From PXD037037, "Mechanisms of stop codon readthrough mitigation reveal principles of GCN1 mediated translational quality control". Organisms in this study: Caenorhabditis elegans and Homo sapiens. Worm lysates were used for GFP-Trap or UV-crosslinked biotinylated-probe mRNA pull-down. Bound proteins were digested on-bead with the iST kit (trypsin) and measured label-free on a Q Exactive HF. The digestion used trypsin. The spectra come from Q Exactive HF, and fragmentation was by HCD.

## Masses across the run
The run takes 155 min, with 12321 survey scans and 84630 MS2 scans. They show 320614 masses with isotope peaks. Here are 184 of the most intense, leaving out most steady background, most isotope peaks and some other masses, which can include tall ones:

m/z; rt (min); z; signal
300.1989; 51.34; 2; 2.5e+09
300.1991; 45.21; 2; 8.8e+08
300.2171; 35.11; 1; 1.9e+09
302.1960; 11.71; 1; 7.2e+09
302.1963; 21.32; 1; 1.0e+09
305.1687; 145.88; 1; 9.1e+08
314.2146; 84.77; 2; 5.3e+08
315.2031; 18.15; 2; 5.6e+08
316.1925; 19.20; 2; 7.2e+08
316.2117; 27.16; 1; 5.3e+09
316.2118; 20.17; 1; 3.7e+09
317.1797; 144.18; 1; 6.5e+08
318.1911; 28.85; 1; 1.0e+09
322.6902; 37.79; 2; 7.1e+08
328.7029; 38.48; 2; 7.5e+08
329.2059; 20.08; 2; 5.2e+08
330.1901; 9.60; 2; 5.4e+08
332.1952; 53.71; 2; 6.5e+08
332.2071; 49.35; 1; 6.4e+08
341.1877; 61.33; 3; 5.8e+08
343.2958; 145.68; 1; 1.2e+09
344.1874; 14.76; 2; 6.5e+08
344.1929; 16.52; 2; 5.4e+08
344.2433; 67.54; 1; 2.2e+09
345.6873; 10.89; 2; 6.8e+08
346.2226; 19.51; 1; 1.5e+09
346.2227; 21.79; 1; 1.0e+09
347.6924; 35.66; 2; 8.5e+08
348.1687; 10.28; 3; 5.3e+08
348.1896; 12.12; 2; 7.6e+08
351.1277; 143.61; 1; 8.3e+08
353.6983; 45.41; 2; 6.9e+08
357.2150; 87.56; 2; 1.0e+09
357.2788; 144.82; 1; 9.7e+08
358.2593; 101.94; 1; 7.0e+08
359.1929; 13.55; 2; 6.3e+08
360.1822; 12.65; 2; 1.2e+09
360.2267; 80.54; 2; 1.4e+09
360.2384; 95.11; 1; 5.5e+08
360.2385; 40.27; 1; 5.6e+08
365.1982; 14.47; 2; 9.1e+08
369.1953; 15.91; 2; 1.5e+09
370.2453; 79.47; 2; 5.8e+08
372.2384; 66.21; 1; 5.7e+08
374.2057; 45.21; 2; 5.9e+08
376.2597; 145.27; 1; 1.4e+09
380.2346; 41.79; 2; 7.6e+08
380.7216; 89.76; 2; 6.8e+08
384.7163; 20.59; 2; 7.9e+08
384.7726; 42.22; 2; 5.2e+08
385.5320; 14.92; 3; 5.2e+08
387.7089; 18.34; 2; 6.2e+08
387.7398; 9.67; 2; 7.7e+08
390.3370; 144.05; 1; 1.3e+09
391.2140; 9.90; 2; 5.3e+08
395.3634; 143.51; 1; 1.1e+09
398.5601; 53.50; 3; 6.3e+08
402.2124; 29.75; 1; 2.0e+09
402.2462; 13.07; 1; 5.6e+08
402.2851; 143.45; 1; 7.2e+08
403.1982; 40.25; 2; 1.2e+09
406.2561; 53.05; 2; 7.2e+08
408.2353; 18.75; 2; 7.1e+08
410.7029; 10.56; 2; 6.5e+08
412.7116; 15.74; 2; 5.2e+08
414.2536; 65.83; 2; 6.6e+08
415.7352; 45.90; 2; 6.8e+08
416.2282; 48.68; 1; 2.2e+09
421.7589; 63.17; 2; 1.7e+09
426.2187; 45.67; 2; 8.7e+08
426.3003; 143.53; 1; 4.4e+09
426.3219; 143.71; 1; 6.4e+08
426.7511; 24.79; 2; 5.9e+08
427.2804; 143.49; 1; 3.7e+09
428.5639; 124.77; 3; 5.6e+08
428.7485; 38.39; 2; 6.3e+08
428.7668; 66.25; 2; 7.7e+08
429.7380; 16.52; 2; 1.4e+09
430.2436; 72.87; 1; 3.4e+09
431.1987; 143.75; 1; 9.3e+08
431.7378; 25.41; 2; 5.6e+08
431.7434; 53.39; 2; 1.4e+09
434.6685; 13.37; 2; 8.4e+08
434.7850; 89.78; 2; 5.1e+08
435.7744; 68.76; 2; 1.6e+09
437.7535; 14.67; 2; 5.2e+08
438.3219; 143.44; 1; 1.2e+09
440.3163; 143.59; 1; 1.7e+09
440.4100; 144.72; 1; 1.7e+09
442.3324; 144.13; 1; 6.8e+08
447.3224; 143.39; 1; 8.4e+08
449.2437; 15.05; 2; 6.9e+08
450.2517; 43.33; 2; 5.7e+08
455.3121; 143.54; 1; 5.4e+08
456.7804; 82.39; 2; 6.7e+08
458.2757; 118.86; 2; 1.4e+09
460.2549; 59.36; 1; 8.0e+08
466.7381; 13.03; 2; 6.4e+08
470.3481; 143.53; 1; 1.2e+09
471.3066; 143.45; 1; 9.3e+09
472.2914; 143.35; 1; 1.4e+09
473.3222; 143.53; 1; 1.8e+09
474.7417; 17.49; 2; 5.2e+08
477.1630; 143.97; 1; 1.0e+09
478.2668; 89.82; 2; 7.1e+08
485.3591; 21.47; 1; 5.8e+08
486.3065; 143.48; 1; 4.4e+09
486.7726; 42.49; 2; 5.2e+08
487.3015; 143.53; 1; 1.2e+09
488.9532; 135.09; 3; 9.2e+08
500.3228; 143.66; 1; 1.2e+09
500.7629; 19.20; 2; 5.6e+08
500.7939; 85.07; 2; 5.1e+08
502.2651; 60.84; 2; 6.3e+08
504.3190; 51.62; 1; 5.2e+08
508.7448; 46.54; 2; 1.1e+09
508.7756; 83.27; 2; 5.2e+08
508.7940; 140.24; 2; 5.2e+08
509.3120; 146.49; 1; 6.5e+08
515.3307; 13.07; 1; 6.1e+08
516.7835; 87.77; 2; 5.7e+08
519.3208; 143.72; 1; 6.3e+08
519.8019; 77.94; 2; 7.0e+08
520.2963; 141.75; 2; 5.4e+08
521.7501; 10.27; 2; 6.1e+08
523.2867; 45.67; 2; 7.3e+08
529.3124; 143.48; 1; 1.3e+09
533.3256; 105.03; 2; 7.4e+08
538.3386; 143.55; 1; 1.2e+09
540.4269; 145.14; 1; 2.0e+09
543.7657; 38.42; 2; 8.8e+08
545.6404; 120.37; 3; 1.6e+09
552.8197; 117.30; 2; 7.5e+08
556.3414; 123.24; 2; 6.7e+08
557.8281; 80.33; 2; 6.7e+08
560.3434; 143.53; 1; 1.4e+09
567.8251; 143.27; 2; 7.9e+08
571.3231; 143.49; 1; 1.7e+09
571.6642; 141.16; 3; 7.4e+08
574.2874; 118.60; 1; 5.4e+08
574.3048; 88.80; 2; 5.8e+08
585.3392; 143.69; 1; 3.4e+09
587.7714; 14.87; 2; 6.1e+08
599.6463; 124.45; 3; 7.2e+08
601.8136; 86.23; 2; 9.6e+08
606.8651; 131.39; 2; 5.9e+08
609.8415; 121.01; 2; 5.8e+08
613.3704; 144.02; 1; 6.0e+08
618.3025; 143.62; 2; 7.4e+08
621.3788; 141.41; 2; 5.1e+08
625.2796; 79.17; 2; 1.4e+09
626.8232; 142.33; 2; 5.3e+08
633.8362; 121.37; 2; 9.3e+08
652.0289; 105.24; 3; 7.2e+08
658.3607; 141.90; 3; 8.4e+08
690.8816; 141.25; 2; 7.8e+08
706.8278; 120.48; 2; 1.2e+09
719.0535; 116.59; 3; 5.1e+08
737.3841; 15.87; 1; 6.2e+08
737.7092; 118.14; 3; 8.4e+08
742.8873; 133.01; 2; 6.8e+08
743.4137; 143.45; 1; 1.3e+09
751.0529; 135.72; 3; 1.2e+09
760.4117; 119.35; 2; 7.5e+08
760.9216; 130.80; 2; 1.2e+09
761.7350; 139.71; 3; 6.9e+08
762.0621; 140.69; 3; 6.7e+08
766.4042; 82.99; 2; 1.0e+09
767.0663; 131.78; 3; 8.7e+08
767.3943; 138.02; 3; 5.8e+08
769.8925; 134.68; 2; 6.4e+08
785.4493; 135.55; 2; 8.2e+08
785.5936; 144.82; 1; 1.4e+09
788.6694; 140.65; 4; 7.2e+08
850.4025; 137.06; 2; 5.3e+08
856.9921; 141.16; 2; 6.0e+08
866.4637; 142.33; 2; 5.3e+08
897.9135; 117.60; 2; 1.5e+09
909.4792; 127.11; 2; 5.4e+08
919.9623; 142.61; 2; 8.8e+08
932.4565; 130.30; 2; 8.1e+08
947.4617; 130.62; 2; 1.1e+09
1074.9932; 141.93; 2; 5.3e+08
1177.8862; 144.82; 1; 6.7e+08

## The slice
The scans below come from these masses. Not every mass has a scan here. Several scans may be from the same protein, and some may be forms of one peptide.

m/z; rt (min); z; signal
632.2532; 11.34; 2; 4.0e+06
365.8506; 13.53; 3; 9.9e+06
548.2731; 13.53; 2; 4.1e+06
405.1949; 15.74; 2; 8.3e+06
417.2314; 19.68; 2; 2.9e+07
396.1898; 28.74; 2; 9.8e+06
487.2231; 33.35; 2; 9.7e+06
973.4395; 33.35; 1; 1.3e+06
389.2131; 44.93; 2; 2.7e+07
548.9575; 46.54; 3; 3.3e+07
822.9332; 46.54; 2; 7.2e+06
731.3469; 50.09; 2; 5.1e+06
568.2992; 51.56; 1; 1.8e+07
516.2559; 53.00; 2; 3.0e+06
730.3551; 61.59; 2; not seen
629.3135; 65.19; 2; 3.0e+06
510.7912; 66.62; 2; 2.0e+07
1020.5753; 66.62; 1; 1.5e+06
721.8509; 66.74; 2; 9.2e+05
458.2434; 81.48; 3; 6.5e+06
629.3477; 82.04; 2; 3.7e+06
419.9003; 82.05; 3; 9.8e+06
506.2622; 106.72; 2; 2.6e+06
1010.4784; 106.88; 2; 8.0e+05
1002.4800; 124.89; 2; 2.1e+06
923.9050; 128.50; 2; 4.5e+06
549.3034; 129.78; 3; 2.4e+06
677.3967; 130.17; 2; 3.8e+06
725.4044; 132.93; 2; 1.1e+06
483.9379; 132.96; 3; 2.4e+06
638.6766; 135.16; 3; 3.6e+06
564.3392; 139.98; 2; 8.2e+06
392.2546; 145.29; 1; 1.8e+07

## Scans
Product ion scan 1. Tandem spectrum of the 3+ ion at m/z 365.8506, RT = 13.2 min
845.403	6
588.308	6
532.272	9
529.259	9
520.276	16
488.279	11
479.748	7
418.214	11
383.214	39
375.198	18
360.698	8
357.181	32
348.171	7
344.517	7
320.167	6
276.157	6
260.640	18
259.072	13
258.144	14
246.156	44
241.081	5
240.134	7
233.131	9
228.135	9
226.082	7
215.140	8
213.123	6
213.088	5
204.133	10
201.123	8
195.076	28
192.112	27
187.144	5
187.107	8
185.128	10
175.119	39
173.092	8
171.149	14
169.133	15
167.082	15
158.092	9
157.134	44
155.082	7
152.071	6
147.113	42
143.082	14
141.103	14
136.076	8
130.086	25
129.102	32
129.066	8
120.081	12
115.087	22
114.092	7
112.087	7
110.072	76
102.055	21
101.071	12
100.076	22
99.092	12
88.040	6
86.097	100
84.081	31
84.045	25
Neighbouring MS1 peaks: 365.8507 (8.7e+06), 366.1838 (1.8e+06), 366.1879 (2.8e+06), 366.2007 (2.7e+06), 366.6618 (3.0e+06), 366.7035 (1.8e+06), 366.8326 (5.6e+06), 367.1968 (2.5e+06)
Candidate: M(+15.99)IDSLHHAR [secure, 99%]
Protein: Intermediate filament protein ifa-4 (ifa-4, P90900)
Peaks accounted for:
imm. L/I 86.097
imm. D 88.040
imm. H 110.072
imm. R-NH3 112.087
y1-NH3 158.092
y1 175.119
y3^2+ 192.112
a2 233.131
y2 246.156
y4^2+ 260.640
p-CH4SO^3+ 344.517
y6^2+ 360.698
y3 383.214
y7^2+ 418.214
y4 520.276

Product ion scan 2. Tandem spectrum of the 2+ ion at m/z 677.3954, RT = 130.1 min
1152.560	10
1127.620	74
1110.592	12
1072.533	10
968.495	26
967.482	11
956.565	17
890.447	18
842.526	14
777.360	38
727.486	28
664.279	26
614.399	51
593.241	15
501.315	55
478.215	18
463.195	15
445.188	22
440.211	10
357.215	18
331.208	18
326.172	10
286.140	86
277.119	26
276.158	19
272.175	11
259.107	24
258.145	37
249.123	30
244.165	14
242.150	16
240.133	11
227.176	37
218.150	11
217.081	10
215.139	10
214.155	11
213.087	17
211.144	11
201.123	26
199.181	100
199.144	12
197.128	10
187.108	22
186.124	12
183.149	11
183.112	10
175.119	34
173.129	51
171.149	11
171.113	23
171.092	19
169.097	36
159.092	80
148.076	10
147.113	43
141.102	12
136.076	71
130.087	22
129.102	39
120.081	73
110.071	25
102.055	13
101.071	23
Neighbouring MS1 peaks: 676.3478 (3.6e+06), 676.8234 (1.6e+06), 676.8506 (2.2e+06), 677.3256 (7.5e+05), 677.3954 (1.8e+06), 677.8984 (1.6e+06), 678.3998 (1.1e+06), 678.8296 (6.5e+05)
Candidate: LLGNNDIIGLGVR [secure, 99%]
Protein: SOSS complex subunit A homolog (ints-3, W6RQY9)
Peaks accounted for:
y1 175.119
a2 199.181
b2 227.176
y3 331.208
y5 501.315
y6 614.399
y7 727.486
y11-NH3 1110.592
y11 1127.620

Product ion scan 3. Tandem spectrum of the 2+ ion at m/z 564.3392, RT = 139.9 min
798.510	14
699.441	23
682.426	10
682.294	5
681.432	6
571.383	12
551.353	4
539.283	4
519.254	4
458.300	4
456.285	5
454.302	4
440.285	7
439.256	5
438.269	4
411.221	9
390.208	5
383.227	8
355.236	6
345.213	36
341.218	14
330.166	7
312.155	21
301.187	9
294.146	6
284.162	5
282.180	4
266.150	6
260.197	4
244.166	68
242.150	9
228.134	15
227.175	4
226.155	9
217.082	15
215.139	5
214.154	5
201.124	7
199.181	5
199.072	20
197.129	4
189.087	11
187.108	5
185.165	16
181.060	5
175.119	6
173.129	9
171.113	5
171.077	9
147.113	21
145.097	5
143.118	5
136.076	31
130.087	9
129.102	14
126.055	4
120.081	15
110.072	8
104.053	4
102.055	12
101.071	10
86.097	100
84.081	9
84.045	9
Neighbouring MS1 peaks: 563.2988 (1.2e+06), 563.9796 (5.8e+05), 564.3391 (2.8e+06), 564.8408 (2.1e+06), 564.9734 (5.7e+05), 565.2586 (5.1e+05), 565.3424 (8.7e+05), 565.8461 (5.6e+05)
Candidate: ESLVQLLTPK [secure, 99%]
Protein: SRP54-type proteins GTP-binding domain-containing protein (CELE_F38A1.8, G4RYA5)
Peaks accounted for:
imm. E-H2O 84.045
imm. K-NH3 84.081
imm. L/I 86.097
imm. Q 101.071
a1 102.055
y1-H2O 129.102
y1-NH3 130.087
y1 147.113
int SL-CO 173.129
a2 189.087
int LT-H2O 197.129
b2-H2O 199.072
int LL-CO 199.181
int SL 201.124
int QL-CO 214.154
int LT 215.139
b2 217.082
y2-H2O 226.155
int LL 227.175
int VQ 228.134
int QL 242.150
y2 244.166
b3-H2O 312.155
b3 330.166
y6-H2O^2+ 341.218
y3 345.213
int QLL 355.236
b4-H2O 411.221
y4-H2O 440.285
int LVQL 454.302
int QLLT 456.285
y4 458.300
b5-H2O 539.283
y5 571.383
y6-H2O 681.432
y6 699.441
y7 798.510

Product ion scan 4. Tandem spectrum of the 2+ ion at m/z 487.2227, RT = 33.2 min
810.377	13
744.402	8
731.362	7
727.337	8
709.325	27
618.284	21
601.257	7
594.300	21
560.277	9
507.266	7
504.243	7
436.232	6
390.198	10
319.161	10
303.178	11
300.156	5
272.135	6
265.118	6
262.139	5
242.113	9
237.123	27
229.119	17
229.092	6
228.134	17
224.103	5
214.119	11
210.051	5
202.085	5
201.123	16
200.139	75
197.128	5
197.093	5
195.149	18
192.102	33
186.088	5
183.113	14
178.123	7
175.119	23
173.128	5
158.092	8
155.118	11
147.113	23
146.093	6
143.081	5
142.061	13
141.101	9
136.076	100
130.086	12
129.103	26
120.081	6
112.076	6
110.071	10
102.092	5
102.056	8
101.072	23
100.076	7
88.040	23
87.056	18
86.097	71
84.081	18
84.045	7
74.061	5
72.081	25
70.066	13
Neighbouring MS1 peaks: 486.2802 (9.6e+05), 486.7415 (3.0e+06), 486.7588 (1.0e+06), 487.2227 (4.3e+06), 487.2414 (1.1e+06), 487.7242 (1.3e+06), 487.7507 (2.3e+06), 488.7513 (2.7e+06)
Candidate: YTDSAFNR [secure, 99%]
Protein: Uncharacterized protein (CELE_R13H4.2, A5Z2W3)
Peaks accounted for:
imm. T 74.061
imm. N 87.056
imm. D 88.040
imm. F 120.081
imm. Y 136.076
y1-NH3 158.092
y1 175.119
a2 237.123
b2 265.118
y2-NH3 272.135
y3 436.232
y4 507.266
y5 594.300
y6 709.325
y7 810.377

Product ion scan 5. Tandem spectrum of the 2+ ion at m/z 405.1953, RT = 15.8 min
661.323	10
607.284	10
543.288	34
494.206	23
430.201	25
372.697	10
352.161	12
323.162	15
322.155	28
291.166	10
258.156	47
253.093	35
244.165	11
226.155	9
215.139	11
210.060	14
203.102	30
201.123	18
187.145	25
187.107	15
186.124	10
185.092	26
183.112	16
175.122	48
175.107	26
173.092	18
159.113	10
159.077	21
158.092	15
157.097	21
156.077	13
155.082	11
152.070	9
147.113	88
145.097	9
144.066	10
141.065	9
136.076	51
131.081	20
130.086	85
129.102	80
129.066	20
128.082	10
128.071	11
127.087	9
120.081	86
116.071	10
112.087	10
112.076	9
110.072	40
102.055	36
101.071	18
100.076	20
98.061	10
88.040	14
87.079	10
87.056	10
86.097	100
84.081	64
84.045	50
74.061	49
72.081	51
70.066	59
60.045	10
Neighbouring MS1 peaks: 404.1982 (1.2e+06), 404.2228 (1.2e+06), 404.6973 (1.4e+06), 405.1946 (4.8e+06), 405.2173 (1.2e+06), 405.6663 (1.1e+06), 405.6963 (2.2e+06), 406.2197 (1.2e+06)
Candidate: TTLGDM(+15.99)R [favoured, 65%]
Protein: Intermediate filament protein ifa-4 (ifa-4, P90900), if the peptide is right
Peaks accounted for:
a1 74.061
imm. L/I 86.097
imm. D 88.040
imm. R-NH3 112.087
y1-NH3 158.092
a2 175.107
y1 175.122
b2-H2O 185.092
b2 203.102
y2-CH4SO 258.156
y2 322.155
y4 494.206
y5-CH4SO 543.288
y5 607.284

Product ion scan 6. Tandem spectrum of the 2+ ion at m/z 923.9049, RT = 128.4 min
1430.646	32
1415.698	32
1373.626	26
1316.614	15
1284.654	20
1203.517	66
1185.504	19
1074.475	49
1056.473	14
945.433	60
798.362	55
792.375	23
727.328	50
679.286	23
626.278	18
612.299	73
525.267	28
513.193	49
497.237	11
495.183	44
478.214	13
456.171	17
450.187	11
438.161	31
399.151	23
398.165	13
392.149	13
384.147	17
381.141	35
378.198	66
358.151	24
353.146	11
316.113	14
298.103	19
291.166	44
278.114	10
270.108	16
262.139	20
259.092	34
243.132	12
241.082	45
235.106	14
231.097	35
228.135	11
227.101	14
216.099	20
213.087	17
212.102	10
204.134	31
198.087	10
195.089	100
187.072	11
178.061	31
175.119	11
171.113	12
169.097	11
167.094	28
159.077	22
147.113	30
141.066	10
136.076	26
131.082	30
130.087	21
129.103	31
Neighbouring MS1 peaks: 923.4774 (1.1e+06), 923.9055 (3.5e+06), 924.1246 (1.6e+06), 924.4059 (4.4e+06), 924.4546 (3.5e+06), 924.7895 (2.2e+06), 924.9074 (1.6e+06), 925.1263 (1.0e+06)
Candidate: EEGTGGLEEFADSFSSGK [secure, 99%]
Protein: DreBriN 1/DreBriN-like (Where Drebrin is from Developmentally REgulated BRaIN protein) family homolog (dbn-1, Q9XUT0)
Peaks accounted for:
y1-H2O 129.103
y1-NH3 130.087
int GT-CO 131.082
int GT-H2O 141.066
y1 147.113
int GT 159.077
int GL 171.113
int EG 187.072
int GTG-H2O 198.087
y2 204.134
int GTG 216.099
int GGL 228.135
a2 231.097
int SF 235.106
b2-H2O 241.082
int LE 243.132
b2 259.092
y3 291.166
b3-H2O 298.103
b3 316.113
y4 378.198
b4-H2O 399.151
b5-H2O 456.171
b6-H2O 513.193
y5 525.267
y6 612.299
b7-H2O 626.278
y7 727.328
y8 798.362
y9 945.433
y10-H2O 1056.473
y10 1074.475
y11-H2O 1185.504
y11 1203.517
y13 1373.626
y14 1430.646

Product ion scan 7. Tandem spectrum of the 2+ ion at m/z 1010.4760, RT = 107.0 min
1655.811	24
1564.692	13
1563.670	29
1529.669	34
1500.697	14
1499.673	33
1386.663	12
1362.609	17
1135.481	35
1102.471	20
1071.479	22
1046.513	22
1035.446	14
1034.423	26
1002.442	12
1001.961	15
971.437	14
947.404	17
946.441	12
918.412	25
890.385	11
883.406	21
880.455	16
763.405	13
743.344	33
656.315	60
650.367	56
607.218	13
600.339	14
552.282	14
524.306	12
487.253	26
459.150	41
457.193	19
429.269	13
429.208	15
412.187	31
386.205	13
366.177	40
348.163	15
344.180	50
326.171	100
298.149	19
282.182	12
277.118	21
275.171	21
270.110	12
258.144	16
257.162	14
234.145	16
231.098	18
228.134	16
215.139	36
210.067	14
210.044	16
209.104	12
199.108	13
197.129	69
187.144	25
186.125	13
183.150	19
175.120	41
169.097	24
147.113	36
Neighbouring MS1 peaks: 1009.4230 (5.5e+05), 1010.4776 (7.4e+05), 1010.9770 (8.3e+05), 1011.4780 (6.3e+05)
Candidate: ITEIGGSNLTSGM(+15.99)SPFGGHAA [secure, 99%]
Protein: Intermediate filament protein ifa-4 (ifa-4, P90900)
Peaks accounted for:
a2 187.144
b2-H2O 197.129
b2 215.139
int IGG 228.134
y3 298.149
b3-H2O 326.171
b3 344.180
y5 412.187
y7 656.315
y8 743.344
y10-CH4SO 883.406
y9 890.385
y10 947.404
p-NH3^2+ 1001.961
y11 1034.423
y12-CH4SO 1071.479
y12 1135.481
y14 1362.609
y17-CH4SO 1499.673
y17 1563.670

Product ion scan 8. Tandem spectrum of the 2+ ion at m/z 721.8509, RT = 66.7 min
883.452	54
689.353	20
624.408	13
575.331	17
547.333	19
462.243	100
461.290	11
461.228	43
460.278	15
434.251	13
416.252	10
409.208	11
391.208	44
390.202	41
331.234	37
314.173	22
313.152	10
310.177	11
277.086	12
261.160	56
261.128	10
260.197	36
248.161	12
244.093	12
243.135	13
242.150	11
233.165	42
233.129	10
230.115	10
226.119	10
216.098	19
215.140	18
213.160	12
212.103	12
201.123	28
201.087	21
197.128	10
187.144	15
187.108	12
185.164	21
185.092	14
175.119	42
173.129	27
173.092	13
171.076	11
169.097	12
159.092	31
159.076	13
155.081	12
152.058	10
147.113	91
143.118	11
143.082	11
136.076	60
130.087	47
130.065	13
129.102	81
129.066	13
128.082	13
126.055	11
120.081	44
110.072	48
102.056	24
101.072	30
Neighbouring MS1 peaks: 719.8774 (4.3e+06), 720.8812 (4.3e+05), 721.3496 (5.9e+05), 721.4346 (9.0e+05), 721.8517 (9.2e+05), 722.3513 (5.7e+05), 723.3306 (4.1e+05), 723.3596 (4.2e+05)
Candidate: WSSAGAPPLQGEDK [uncertain, 40%]
Protein: Rap-GAP domain-containing protein (hgap-1, V6CLC2), if the peptide is right
Peaks accounted for:
imm. Q 101.072
imm. E 102.056
y1-H2O 129.102
y1-NH3 130.087
y1 147.113
imm. W 159.092
y6 689.353
y8 883.452

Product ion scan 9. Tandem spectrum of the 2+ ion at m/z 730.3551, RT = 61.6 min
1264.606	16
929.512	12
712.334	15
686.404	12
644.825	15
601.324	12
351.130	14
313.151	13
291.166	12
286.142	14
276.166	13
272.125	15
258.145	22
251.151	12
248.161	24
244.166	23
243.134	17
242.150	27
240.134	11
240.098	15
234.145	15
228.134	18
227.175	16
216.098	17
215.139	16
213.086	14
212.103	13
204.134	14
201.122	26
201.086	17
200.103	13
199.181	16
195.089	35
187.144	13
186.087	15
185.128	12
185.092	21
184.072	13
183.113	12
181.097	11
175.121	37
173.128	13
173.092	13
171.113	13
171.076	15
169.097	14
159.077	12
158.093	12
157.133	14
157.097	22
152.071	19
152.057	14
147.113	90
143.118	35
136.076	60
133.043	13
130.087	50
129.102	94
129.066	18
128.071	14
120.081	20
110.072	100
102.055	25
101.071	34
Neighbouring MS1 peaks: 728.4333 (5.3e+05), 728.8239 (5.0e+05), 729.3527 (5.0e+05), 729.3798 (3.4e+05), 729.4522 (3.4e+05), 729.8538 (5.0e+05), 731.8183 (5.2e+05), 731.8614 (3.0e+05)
Candidate: GHDGYTGGLPVETR selected as M+1 [uncertain, 60%]
Protein: Rap-GAP domain-containing protein (hgap-1, V6CLC2), if the peptide is right
Peaks accounted for:
imm. E 102.055
imm. H 110.072
imm. Y 136.076
y1-NH3 158.093
y1 175.121
b2 195.089
int TGG 216.098
int GGL 228.134
y2 276.166
y5 601.324
y9 929.512
y12 1264.606

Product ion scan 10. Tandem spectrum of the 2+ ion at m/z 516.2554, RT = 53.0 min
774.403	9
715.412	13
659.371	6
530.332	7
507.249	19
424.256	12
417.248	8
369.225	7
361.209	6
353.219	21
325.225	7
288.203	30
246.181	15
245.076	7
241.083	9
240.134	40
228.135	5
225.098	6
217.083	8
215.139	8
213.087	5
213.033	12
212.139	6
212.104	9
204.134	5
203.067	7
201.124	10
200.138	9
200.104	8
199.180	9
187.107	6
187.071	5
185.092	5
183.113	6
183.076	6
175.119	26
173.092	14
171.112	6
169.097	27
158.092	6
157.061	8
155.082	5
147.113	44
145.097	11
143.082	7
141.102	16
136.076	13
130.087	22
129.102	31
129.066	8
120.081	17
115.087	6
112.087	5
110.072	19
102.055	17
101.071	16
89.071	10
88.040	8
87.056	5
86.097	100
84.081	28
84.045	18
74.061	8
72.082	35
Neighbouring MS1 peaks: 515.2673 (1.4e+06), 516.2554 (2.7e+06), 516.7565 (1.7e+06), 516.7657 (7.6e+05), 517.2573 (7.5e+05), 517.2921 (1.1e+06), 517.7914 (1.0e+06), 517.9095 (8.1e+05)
Candidate: QEDELEIR [secure, 99%]
Protein: Succinate--CoA ligase [ADP-forming] subunit beta, mitochondrial (suca-1, P53588)
Peaks accounted for:
imm. E-H2O 84.045
imm. L/I 86.097
imm. D 88.040
a1 101.071
imm. E 102.055
imm. R-NH3 112.087
y1-NH3 158.092
y1 175.119
b2-NH3 241.083
y2 288.203
y3 417.248
p-H2O^2+ 507.249
y4 530.332
y5 659.371
y6 774.403

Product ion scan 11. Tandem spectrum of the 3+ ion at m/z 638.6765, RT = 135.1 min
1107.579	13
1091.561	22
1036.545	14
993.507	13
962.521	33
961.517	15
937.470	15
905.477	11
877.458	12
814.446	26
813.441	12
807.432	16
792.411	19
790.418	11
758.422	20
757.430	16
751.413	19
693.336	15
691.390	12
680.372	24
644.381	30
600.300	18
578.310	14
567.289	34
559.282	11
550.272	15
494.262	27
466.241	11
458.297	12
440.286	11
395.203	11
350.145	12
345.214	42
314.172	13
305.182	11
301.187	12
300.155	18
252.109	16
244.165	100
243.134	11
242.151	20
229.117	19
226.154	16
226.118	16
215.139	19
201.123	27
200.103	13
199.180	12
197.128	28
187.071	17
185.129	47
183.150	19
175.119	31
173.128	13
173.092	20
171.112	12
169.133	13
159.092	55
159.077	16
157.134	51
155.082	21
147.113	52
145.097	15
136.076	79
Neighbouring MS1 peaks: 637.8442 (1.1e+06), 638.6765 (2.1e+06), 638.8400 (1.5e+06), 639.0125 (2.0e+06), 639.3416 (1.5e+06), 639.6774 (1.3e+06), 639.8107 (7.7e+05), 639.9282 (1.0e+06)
Candidate: AGLINHTTLDAYWLTPK [secure, 99%]
Protein: Uncharacterized protein (CELE_R13H4.2, A5Z2W3)
Peaks accounted for:
imm. Y 136.076
y1 147.113
imm. W 159.092
y2-H2O 226.154
b3 242.151
y2 244.165
int LDA 300.155
y3 345.214
y4-H2O 440.286
y4 458.297
int INHT 466.241
y5 644.381
b8-H2O 790.418
y6 807.432
y8 993.507
b10 1036.545
b11 1107.579

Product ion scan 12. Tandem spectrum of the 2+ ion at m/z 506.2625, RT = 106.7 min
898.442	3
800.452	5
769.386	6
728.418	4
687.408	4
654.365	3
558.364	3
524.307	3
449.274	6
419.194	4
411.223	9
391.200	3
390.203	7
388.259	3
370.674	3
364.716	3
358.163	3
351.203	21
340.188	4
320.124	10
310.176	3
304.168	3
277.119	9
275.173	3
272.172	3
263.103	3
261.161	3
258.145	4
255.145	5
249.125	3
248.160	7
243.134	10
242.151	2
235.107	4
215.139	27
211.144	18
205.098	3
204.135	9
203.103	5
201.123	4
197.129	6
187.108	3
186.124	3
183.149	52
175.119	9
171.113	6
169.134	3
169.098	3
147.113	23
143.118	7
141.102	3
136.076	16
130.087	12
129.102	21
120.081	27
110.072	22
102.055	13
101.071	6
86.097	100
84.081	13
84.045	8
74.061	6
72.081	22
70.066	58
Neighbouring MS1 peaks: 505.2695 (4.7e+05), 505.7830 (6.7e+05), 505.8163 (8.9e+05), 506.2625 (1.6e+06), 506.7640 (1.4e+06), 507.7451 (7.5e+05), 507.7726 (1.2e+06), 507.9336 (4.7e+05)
Candidate: LEDFGVFGK [favoured, 80%]
Protein: Endo/exonuclease/phosphatase domain-containing protein (CELE_T08B6.4, O44527), if the peptide is right
Peaks accounted for:
imm. V 72.081
imm. E-H2O 84.045
imm. K-NH3 84.081
imm. L/I 86.097
imm. E 102.055
imm. F 120.081
y1-H2O 129.102
y1-NH3 130.087
y1 147.113
y2-H2O 186.124
y2-NH3 187.108
y2 204.135
a2 215.139
b2 243.134
int FGV 304.168
int DFG 320.124
y3 351.203
b3 358.163
int DFGV 419.194
y6 654.365
y7 769.386
y8 898.442

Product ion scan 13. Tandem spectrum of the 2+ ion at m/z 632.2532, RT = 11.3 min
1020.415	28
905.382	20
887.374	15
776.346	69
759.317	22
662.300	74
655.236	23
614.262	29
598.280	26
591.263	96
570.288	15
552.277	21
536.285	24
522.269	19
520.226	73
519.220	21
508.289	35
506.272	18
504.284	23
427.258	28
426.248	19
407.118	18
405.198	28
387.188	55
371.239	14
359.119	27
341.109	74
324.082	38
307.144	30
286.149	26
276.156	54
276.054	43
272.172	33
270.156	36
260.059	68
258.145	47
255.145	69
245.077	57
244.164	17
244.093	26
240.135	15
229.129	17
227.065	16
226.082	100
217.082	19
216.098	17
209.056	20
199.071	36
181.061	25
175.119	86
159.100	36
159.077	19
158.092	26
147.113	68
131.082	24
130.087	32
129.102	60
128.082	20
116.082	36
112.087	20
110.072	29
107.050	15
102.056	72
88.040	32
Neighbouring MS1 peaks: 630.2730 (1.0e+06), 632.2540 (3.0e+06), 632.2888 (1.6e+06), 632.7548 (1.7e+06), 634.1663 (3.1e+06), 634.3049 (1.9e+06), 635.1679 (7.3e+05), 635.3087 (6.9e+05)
Candidate: ENDENAADEEK [secure, 99%]
Protein: SRP54-type proteins GTP-binding domain-containing protein (CELE_F38A1.8, G4RYA5)
Peaks accounted for:
imm. D 88.040
a1 102.056
y1-H2O 129.102
y1-NH3 130.087
y1 147.113
a2 216.098
int DE-CO 217.082
b2-H2O 226.082
b2-NH3 227.065
b2 244.093
int DE 245.077
y2-H2O 258.145
y2 276.156
b3-H2O 341.109
b3 359.119
y3-H2O 387.188
y3 405.198
y4 520.226
y5 591.263
b6-H2O 655.236
y6 662.300
y7-NH3 759.317
y7 776.346
y8-H2O 887.374
y8 905.382
y9 1020.415

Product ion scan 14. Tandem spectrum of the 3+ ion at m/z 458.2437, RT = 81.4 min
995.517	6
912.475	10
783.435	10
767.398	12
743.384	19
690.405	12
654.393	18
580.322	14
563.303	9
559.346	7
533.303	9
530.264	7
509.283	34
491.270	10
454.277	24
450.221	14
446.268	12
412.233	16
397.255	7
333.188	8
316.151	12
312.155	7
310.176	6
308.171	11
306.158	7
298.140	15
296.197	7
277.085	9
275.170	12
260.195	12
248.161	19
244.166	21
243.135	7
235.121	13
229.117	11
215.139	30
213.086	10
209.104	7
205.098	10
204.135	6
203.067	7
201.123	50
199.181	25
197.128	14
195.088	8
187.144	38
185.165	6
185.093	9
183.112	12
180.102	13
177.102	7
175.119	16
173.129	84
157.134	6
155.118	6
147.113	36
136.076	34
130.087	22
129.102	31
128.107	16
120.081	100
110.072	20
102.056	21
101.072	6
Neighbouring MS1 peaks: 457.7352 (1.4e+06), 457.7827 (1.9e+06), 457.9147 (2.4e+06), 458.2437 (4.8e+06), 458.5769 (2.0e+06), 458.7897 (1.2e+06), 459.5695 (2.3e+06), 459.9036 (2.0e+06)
Candidate: ISLM(+15.99)EESIGHLK [secure, 99%]
Protein: Intermediate filament protein ifa-4 (ifa-4, P90900)
Peaks accounted for:
imm. E 102.056
imm. H 110.072
y1-H2O 129.102
y1-NH3 130.087
y1 147.113
a2 173.129
b2-H2O 183.112
b2 201.123
y2 260.195
b3-H2O 296.197
int IGH 308.171
y3 397.255
y4 454.277
y9^2+ 530.264
y6 654.393
y7 783.435
y8 912.475
y9-CH4SO 995.517
Apparently also in the isolation window: VTLDSLYAPHAGK, 3+, precursor 457.91. Ions: y2 204.135, y3 275.170, y4 412.233, y5 509.283, y6 580.322, y7 743.384

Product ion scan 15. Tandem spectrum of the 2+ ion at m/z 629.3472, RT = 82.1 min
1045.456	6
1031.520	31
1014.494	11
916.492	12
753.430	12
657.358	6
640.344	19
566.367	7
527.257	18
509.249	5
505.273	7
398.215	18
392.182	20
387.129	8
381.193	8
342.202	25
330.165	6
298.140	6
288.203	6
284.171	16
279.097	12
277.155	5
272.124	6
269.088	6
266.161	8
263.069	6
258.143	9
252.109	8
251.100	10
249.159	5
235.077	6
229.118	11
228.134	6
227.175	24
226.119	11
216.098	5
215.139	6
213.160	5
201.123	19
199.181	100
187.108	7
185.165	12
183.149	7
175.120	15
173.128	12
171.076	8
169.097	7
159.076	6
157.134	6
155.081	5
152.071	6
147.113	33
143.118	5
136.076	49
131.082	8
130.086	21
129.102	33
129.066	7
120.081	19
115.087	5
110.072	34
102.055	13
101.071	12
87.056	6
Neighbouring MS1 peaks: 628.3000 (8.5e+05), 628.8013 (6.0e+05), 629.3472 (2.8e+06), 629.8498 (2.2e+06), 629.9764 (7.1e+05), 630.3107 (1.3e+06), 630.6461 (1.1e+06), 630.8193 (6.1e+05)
Candidate: IIDYLIENHK [secure, 99%]
Protein: Adenylosuccinate synthetase (adss-1, P91134)
Peaks accounted for:
imm. N 87.056
imm. E 102.055
imm. H 110.072
y1-H2O 129.102
y1-NH3 130.086
imm. Y 136.076
y1 147.113
a2 199.181
int ID-CO 201.123
b2 227.175
int ID 229.118
int YL-CO 249.159
int DY-CO 251.100
int NH 252.109
y2-H2O 266.161
int YL 277.155
int DY 279.097
y2 284.171
b3 342.202
int IDY 392.182
y3 398.215
y4-H2O 509.249
y4 527.257
y5 640.344
y6 753.430
y7 916.492
y8-NH3 1014.494
y8 1031.520

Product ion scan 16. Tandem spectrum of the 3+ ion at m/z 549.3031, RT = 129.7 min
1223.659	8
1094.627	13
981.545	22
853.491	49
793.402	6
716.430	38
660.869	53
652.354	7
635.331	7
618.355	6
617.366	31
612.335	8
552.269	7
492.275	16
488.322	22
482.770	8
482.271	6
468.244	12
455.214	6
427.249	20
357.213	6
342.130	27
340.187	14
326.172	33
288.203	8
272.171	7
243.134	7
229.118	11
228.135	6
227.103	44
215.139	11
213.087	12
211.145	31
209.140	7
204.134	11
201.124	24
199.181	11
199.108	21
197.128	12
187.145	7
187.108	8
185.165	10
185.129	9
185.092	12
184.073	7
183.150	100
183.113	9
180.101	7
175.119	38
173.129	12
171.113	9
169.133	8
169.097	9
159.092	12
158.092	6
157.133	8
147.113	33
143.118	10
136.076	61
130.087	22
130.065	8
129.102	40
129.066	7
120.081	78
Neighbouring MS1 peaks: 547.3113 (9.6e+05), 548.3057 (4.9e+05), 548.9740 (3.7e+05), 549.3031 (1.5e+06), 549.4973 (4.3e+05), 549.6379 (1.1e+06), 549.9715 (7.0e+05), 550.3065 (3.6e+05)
Candidate: PLDPELQHVESILR [secure, 99%]
Protein: Cadherin-4 (cdh-4, Q19319)
Peaks accounted for:
y1-NH3 158.092
int SI-CO 173.129
y1 175.119
int SI-H2O 183.113
a2 183.150
int DP-CO 185.092
int PE-CO 199.108
int SI 201.124
b2 211.145
int DP 213.087
int EL-CO 215.139
int PE 227.103
int LD 229.118
int EL 243.134
y2 288.203
b3 326.172
int PEL 340.187
int DPE 342.130
y7^2+ 427.249
int LDPE 455.214
int PELQ 468.244
y8-H2O^2+ 482.271
y8-NH3^2+ 482.770
y4 488.322
b5 552.269
y10^2+ 612.335
y5 617.366
y11-NH3^2+ 652.354
y11^2+ 660.869
y6 716.430
b7 793.402
y7 853.491
y8 981.545
y9 1094.627
y10 1223.659

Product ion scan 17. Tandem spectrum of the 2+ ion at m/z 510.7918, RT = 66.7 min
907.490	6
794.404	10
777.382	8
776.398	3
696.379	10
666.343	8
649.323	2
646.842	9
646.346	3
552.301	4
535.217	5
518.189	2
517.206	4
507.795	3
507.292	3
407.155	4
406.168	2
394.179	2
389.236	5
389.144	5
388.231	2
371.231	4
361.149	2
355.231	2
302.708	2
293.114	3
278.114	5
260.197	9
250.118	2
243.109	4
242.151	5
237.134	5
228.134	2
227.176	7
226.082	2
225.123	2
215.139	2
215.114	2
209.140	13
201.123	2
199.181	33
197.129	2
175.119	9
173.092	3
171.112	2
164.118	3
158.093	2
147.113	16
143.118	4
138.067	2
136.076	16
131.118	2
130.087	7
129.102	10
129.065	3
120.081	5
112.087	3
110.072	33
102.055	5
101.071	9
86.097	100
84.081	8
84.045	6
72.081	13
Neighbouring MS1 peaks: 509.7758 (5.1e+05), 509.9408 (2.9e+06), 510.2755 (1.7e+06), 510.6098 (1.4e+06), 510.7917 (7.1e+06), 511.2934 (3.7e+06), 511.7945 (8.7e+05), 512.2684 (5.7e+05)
Candidate: ILQNYEIK [secure, 99%]
Protein: Succinate--CoA ligase [ADP-forming] subunit beta, mitochondrial (suca-1, P53588)
Peaks accounted for:
imm. E-H2O 84.045
imm. K-NH3 84.081
imm. L/I 86.097
imm. Q 101.071
imm. E 102.055
y1-H2O 129.102
y1-NH3 130.087
imm. Y 136.076
y1 147.113
a2 199.181
int QN-CO 215.114
b2 227.176
int LQ 242.151
int QN 243.109
int NY-CO 250.118
y2 260.197
int NY 278.114
int YE 293.114
b3 355.231
y3-H2O 371.231
int NYE-H2O 389.144
y3 389.236
int NYE 407.155
int QNYE 535.217
y4 552.301
y5-NH3 649.323
y5 666.343
y6-H2O 776.398
y6-NH3 777.382
y6 794.404
y7 907.490

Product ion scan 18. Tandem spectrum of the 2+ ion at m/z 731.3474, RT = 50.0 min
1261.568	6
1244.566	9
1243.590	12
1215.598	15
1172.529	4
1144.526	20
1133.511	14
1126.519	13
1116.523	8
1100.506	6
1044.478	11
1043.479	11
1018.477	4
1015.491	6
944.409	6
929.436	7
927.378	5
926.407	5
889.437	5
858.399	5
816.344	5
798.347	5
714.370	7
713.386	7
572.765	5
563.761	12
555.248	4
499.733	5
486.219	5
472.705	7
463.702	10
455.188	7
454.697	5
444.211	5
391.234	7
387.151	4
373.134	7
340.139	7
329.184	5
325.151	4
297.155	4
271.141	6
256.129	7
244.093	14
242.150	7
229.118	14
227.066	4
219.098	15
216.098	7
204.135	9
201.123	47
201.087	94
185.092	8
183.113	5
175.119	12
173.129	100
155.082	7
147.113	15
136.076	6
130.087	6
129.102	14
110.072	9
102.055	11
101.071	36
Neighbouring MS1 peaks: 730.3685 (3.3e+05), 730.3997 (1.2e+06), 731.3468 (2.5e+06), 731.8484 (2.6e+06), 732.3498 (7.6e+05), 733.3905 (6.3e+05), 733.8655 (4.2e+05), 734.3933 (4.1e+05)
Candidate: SLQDEERANTVEA [secure, 99%]
Protein: Tropomyosin isoforms a/b/d/f (lev-11, Q22866)
Peaks accounted for:
imm. Q 101.071
imm. E 102.055
a2 173.129
b2-H2O 183.113
y2-H2O 201.087
b2 201.123
int NT 216.098
y2 219.098
int VE 229.118
int LQ 242.150
int QD 244.093
b3 329.184
int QDE 373.134
b4 444.211
int LQDE 486.219
b5-H2O 555.248
b10-H2O^2+ 563.761
b10^2+ 572.765
b7 858.399
y8 889.437
b8 929.436
y9 1018.477
b9 1043.479
b9 iso1 1044.478
b10-H2O 1126.519
y10 1133.511
b10 1144.526
a11 1215.598
b11 1243.590
y11 1261.568

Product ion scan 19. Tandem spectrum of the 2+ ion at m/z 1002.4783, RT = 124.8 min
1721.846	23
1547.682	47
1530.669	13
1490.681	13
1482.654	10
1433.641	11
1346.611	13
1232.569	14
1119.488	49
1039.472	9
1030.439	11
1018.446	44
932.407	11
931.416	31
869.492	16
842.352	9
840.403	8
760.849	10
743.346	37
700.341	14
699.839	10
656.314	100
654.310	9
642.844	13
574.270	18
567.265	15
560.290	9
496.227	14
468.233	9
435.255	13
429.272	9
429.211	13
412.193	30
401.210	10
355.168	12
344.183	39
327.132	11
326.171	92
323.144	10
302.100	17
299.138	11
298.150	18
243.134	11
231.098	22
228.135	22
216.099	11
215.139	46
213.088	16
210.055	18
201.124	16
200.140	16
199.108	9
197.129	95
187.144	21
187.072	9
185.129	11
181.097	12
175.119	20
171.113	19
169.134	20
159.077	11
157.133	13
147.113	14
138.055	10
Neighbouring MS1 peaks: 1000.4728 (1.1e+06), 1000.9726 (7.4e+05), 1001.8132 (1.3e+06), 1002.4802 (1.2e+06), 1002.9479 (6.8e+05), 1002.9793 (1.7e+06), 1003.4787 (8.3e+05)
Against scan 7, the neutral mass is about 16.00 Da lighter. Shared peaks include that scan's b2, b3, y3, y5, y7 and y8. Moved by the same mass: that scan's y10 to 931.416, y11 to 1018.446, y12 to 1119.488, y14 to 1346.611, y17 to 1547.682.
Candidate: ITEIGGSNLTSGMSPFGGHAA [secure, 99%]
Protein: Intermediate filament protein ifa-4 (ifa-4, P90900)
Peaks accounted for:
int IG 171.113
a2 187.144
b2-H2O 197.129
int NL-CO 200.140
int TE-H2O 213.088
b2 215.139
int NL 228.135
int TE 231.098
int EI 243.134
y3 298.150
int GGHA 323.144
b3-H2O 326.171
b3 344.183
y4 355.168
y5 412.193
int PFGGH 496.227
int PFGGHA 567.265
y7 656.314
y8 743.346
y10 931.416
y11 1018.446
y12 1119.488
y13 1232.569
y14 1346.611
y15 1433.641
y16 1490.681
y17-NH3 1530.669
y17 1547.682

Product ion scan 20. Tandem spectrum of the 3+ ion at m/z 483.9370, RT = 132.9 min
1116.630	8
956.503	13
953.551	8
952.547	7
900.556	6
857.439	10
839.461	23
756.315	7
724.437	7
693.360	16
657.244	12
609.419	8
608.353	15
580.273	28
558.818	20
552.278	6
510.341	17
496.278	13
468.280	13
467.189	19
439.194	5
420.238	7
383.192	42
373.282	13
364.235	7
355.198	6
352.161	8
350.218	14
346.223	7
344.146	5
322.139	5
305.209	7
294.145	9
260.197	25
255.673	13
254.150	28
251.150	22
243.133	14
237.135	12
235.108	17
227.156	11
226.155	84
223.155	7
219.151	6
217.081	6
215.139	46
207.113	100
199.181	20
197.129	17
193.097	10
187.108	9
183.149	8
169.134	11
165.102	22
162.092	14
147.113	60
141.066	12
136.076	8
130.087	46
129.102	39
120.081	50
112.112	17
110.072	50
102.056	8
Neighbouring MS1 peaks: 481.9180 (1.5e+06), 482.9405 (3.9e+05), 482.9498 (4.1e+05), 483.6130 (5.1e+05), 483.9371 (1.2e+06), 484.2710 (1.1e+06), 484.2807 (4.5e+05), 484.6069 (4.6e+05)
Candidate: SFVSEIIREEIK [probable, 90%]
Protein: SOSS complex subunit A homolog (ints-3, W6RQY9)
Peaks accounted for:
imm. E 102.056
imm. F 120.081
y1-H2O 129.102
y1-NH3 130.087
y1 147.113
a2 207.113
b2 235.108
y2 260.197
y9^2+ 558.818
y10^2+ 608.353
y7 900.556
y9 1116.630

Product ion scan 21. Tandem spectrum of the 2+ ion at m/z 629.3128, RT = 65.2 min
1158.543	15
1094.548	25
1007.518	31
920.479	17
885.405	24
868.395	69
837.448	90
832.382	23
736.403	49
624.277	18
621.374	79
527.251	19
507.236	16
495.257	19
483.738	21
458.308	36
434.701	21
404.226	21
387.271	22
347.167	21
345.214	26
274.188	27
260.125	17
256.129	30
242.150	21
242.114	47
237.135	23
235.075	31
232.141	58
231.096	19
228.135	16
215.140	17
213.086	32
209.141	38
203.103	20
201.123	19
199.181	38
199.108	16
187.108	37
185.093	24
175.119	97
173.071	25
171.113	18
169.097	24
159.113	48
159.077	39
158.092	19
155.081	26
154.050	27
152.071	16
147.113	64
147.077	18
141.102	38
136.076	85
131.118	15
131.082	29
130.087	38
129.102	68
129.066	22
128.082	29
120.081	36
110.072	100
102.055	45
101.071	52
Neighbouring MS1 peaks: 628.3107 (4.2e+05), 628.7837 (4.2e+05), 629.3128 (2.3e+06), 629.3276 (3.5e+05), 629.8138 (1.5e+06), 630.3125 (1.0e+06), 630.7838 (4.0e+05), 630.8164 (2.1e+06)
Candidate: VSSM(+15.99)TDYALVR [secure, 99%]
Protein: Uncharacterized protein (CELE_R13H4.2, A5Z2W3)
Peaks accounted for:
imm. Y 136.076
y1-NH3 158.092
a2 159.113
b2-H2O 169.097
y1 175.119
b2 187.108
b3-H2O 256.129
y2 274.188
y3 387.271
y4 458.308
y8-H2O^2+ 483.738
y9-H2O^2+ 527.251
y5 621.374
y6 736.403
y7 837.448
y8-CH4SO 920.479
y9-CH4SO 1007.518
y10-CH4SO 1094.548
y10 1158.543

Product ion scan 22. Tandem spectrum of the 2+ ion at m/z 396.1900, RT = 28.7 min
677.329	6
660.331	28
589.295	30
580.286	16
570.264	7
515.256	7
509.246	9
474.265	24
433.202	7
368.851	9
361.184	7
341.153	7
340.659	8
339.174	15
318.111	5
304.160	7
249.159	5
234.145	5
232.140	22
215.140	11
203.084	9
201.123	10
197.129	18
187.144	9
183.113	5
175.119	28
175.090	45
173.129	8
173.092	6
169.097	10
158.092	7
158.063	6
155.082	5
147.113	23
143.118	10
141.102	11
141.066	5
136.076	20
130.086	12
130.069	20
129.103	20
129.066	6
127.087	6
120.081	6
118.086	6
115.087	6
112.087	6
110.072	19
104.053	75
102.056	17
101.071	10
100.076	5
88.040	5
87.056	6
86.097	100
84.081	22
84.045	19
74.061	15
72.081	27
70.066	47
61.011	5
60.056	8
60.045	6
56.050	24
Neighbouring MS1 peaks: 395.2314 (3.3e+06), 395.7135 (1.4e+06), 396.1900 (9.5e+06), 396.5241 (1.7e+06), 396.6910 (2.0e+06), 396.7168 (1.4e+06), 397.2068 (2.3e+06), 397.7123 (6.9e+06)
Candidate: MADLEGR [secure, 99%]
Protein: Intermediate filament protein ifa-4 (ifa-4, P90900)
Peaks accounted for:
imm. E-H2O 84.045
imm. L/I 86.097
imm. D 88.040
imm. E 102.056
imm. M 104.053
imm. R-NH3 112.087
y1-NH3 158.092
a2 175.090
y1 175.119
b2 203.084
y2 232.140
b3 318.111
y3 361.184
y4 474.265
y5 589.295
y6 660.331

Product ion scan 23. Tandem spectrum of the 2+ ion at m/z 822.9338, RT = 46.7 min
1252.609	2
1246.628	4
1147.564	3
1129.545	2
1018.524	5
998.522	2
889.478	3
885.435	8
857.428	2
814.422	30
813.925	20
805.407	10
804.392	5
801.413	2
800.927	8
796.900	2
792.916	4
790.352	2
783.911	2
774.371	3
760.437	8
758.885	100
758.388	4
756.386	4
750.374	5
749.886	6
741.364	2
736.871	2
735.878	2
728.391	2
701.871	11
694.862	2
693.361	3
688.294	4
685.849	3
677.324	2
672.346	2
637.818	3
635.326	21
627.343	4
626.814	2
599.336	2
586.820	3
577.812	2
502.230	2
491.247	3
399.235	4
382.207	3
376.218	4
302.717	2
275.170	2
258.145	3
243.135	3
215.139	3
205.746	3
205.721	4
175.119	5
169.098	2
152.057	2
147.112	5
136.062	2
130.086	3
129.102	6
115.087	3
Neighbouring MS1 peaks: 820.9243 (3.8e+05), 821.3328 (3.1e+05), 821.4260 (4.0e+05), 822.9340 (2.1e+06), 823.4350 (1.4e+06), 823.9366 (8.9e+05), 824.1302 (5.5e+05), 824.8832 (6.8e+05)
Candidate: LERVEEELRDTQK [secure, 99%]
Protein: Tropomyosin isoforms a/b/d/f (lev-11, Q22866)
Peaks accounted for:
y1-H2O 129.102
y1-NH3 130.086
y1 147.112
a2 215.139
b2 243.135
y2-NH3 258.145
y2 275.170
y3 376.218
b3-NH3 382.207
b3 399.235
y4 491.247
b9^2+ 577.812
b10-NH3^2+ 626.814
b5 627.343
b10^2+ 635.326
b11-NH3^2+ 677.324
b11^2+ 685.849
y11-NH3^2+ 693.361
y11^2+ 701.871
a6 728.391
b12-NH3^2+ 741.364
b12^2+ 749.886
b6 756.386
y6 760.437
p-H2O^2+ 813.925
p-NH3^2+ 814.422
b7 885.435
y7 889.478
b8 998.522
y8 1018.524
y9-H2O 1129.545
y9 1147.564
y10 1246.628
b10-NH3 1252.609

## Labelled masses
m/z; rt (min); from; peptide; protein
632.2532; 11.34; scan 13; ENDENAADEEK; SRP54-type proteins GTP-binding domain-containing protein (G4RYA5)
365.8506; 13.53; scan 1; M(+15.99)IDSLHHAR; ifa-4
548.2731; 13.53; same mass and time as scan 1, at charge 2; M(+15.99)IDSLHHAR; ifa-4
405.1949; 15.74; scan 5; TTLGDM(+15.99)R (uncertain); ifa-4, if the peptide is right
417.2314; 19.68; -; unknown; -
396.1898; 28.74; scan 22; MADLEGR; ifa-4
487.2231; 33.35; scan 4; YTDSAFNR; Uncharacterized protein (A5Z2W3)
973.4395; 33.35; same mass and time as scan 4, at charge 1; YTDSAFNR; Uncharacterized protein (A5Z2W3)
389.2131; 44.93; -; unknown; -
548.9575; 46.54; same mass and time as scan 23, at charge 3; LERVEEELRDTQK; lev-11
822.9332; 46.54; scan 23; LERVEEELRDTQK; lev-11
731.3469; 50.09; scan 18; SLQDEERANTVEA; lev-11
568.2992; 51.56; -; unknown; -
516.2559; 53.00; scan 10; QEDELEIR; suca-1
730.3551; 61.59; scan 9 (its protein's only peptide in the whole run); GHDGYTGGLPVETR selected as M+1 (uncertain); hgap-1, if the peptide is right (rests on one peptide)
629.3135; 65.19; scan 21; VSSM(+15.99)TDYALVR; Uncharacterized protein (A5Z2W3)
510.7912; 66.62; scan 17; ILQNYEIK; suca-1
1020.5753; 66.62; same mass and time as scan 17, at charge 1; ILQNYEIK; suca-1
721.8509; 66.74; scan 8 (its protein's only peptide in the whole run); WSSAGAPPLQGEDK (only a guess); hgap-1, if the peptide is right (rests on one peptide)
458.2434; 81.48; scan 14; ISLM(+15.99)EESIGHLK; ifa-4
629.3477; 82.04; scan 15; IIDYLIENHK; adss-1
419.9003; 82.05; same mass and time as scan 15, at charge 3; IIDYLIENHK; adss-1
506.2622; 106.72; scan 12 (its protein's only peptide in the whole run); LEDFGVFGK (uncertain); Endo/exonuclease/phosphatase domain-containing protein (O44527), if the peptide is right (rests on one peptide)
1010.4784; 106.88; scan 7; ITEIGGSNLTSGM(+15.99)SPFGGHAA; ifa-4
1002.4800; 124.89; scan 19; ITEIGGSNLTSGMSPFGGHAA; ifa-4
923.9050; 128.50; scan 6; EEGTGGLEEFADSFSSGK; dbn-1
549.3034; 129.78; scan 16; PLDPELQHVESILR; cdh-4
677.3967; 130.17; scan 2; LLGNNDIIGLGVR; ints-3
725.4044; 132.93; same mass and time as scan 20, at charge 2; SFVSEIIREEIK; ints-3
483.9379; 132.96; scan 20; SFVSEIIREEIK; ints-3
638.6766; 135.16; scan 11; AGLINHTTLDAYWLTPK; Uncharacterized protein (A5Z2W3)
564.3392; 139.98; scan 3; ESLVQLLTPK; SRP54-type proteins GTP-binding domain-containing protein (G4RYA5)
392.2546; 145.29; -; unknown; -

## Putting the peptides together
- Scans 1, 7, 14, 19 and 22: 4 peptides of Intermediate filament protein ifa-4 (ifa-4, P90900). These scans cover residues 40-60, 194-205, 211-219 and 342-348 of its 575 residues. Scan 5 may belong here too.
- Scans 2 and 20: 2 peptides of SOSS complex subunit A homolog (ints-3, W6RQY9). These scans cover residues 775-786 and 903-915 of its 1052 residues.
- Scans 3 and 13: 2 peptides of SRP54-type proteins GTP-binding domain-containing protein (CELE_F38A1.8, G4RYA5). These scans cover residues 261-271 and 385-394 of its 625 residues.
- Scans 4, 11 and 21: 3 peptides of Uncharacterized protein (CELE_R13H4.2, A5Z2W3). These scans cover residues 2-12, 135-142 and 172-188 of its 225 residues.
- Scans 10 and 17: 2 peptides of Succinate--CoA ligase [ADP-forming] subunit beta, mitochondrial (suca-1, P53588). These scans cover residues 34-41 and 267-274 of its 435 residues.
- Scans 18 and 23: 2 peptides of Tropomyosin isoforms a/b/d/f (lev-11, Q22866). These scans cover residues 36-48 and 134-146 of its 284 residues.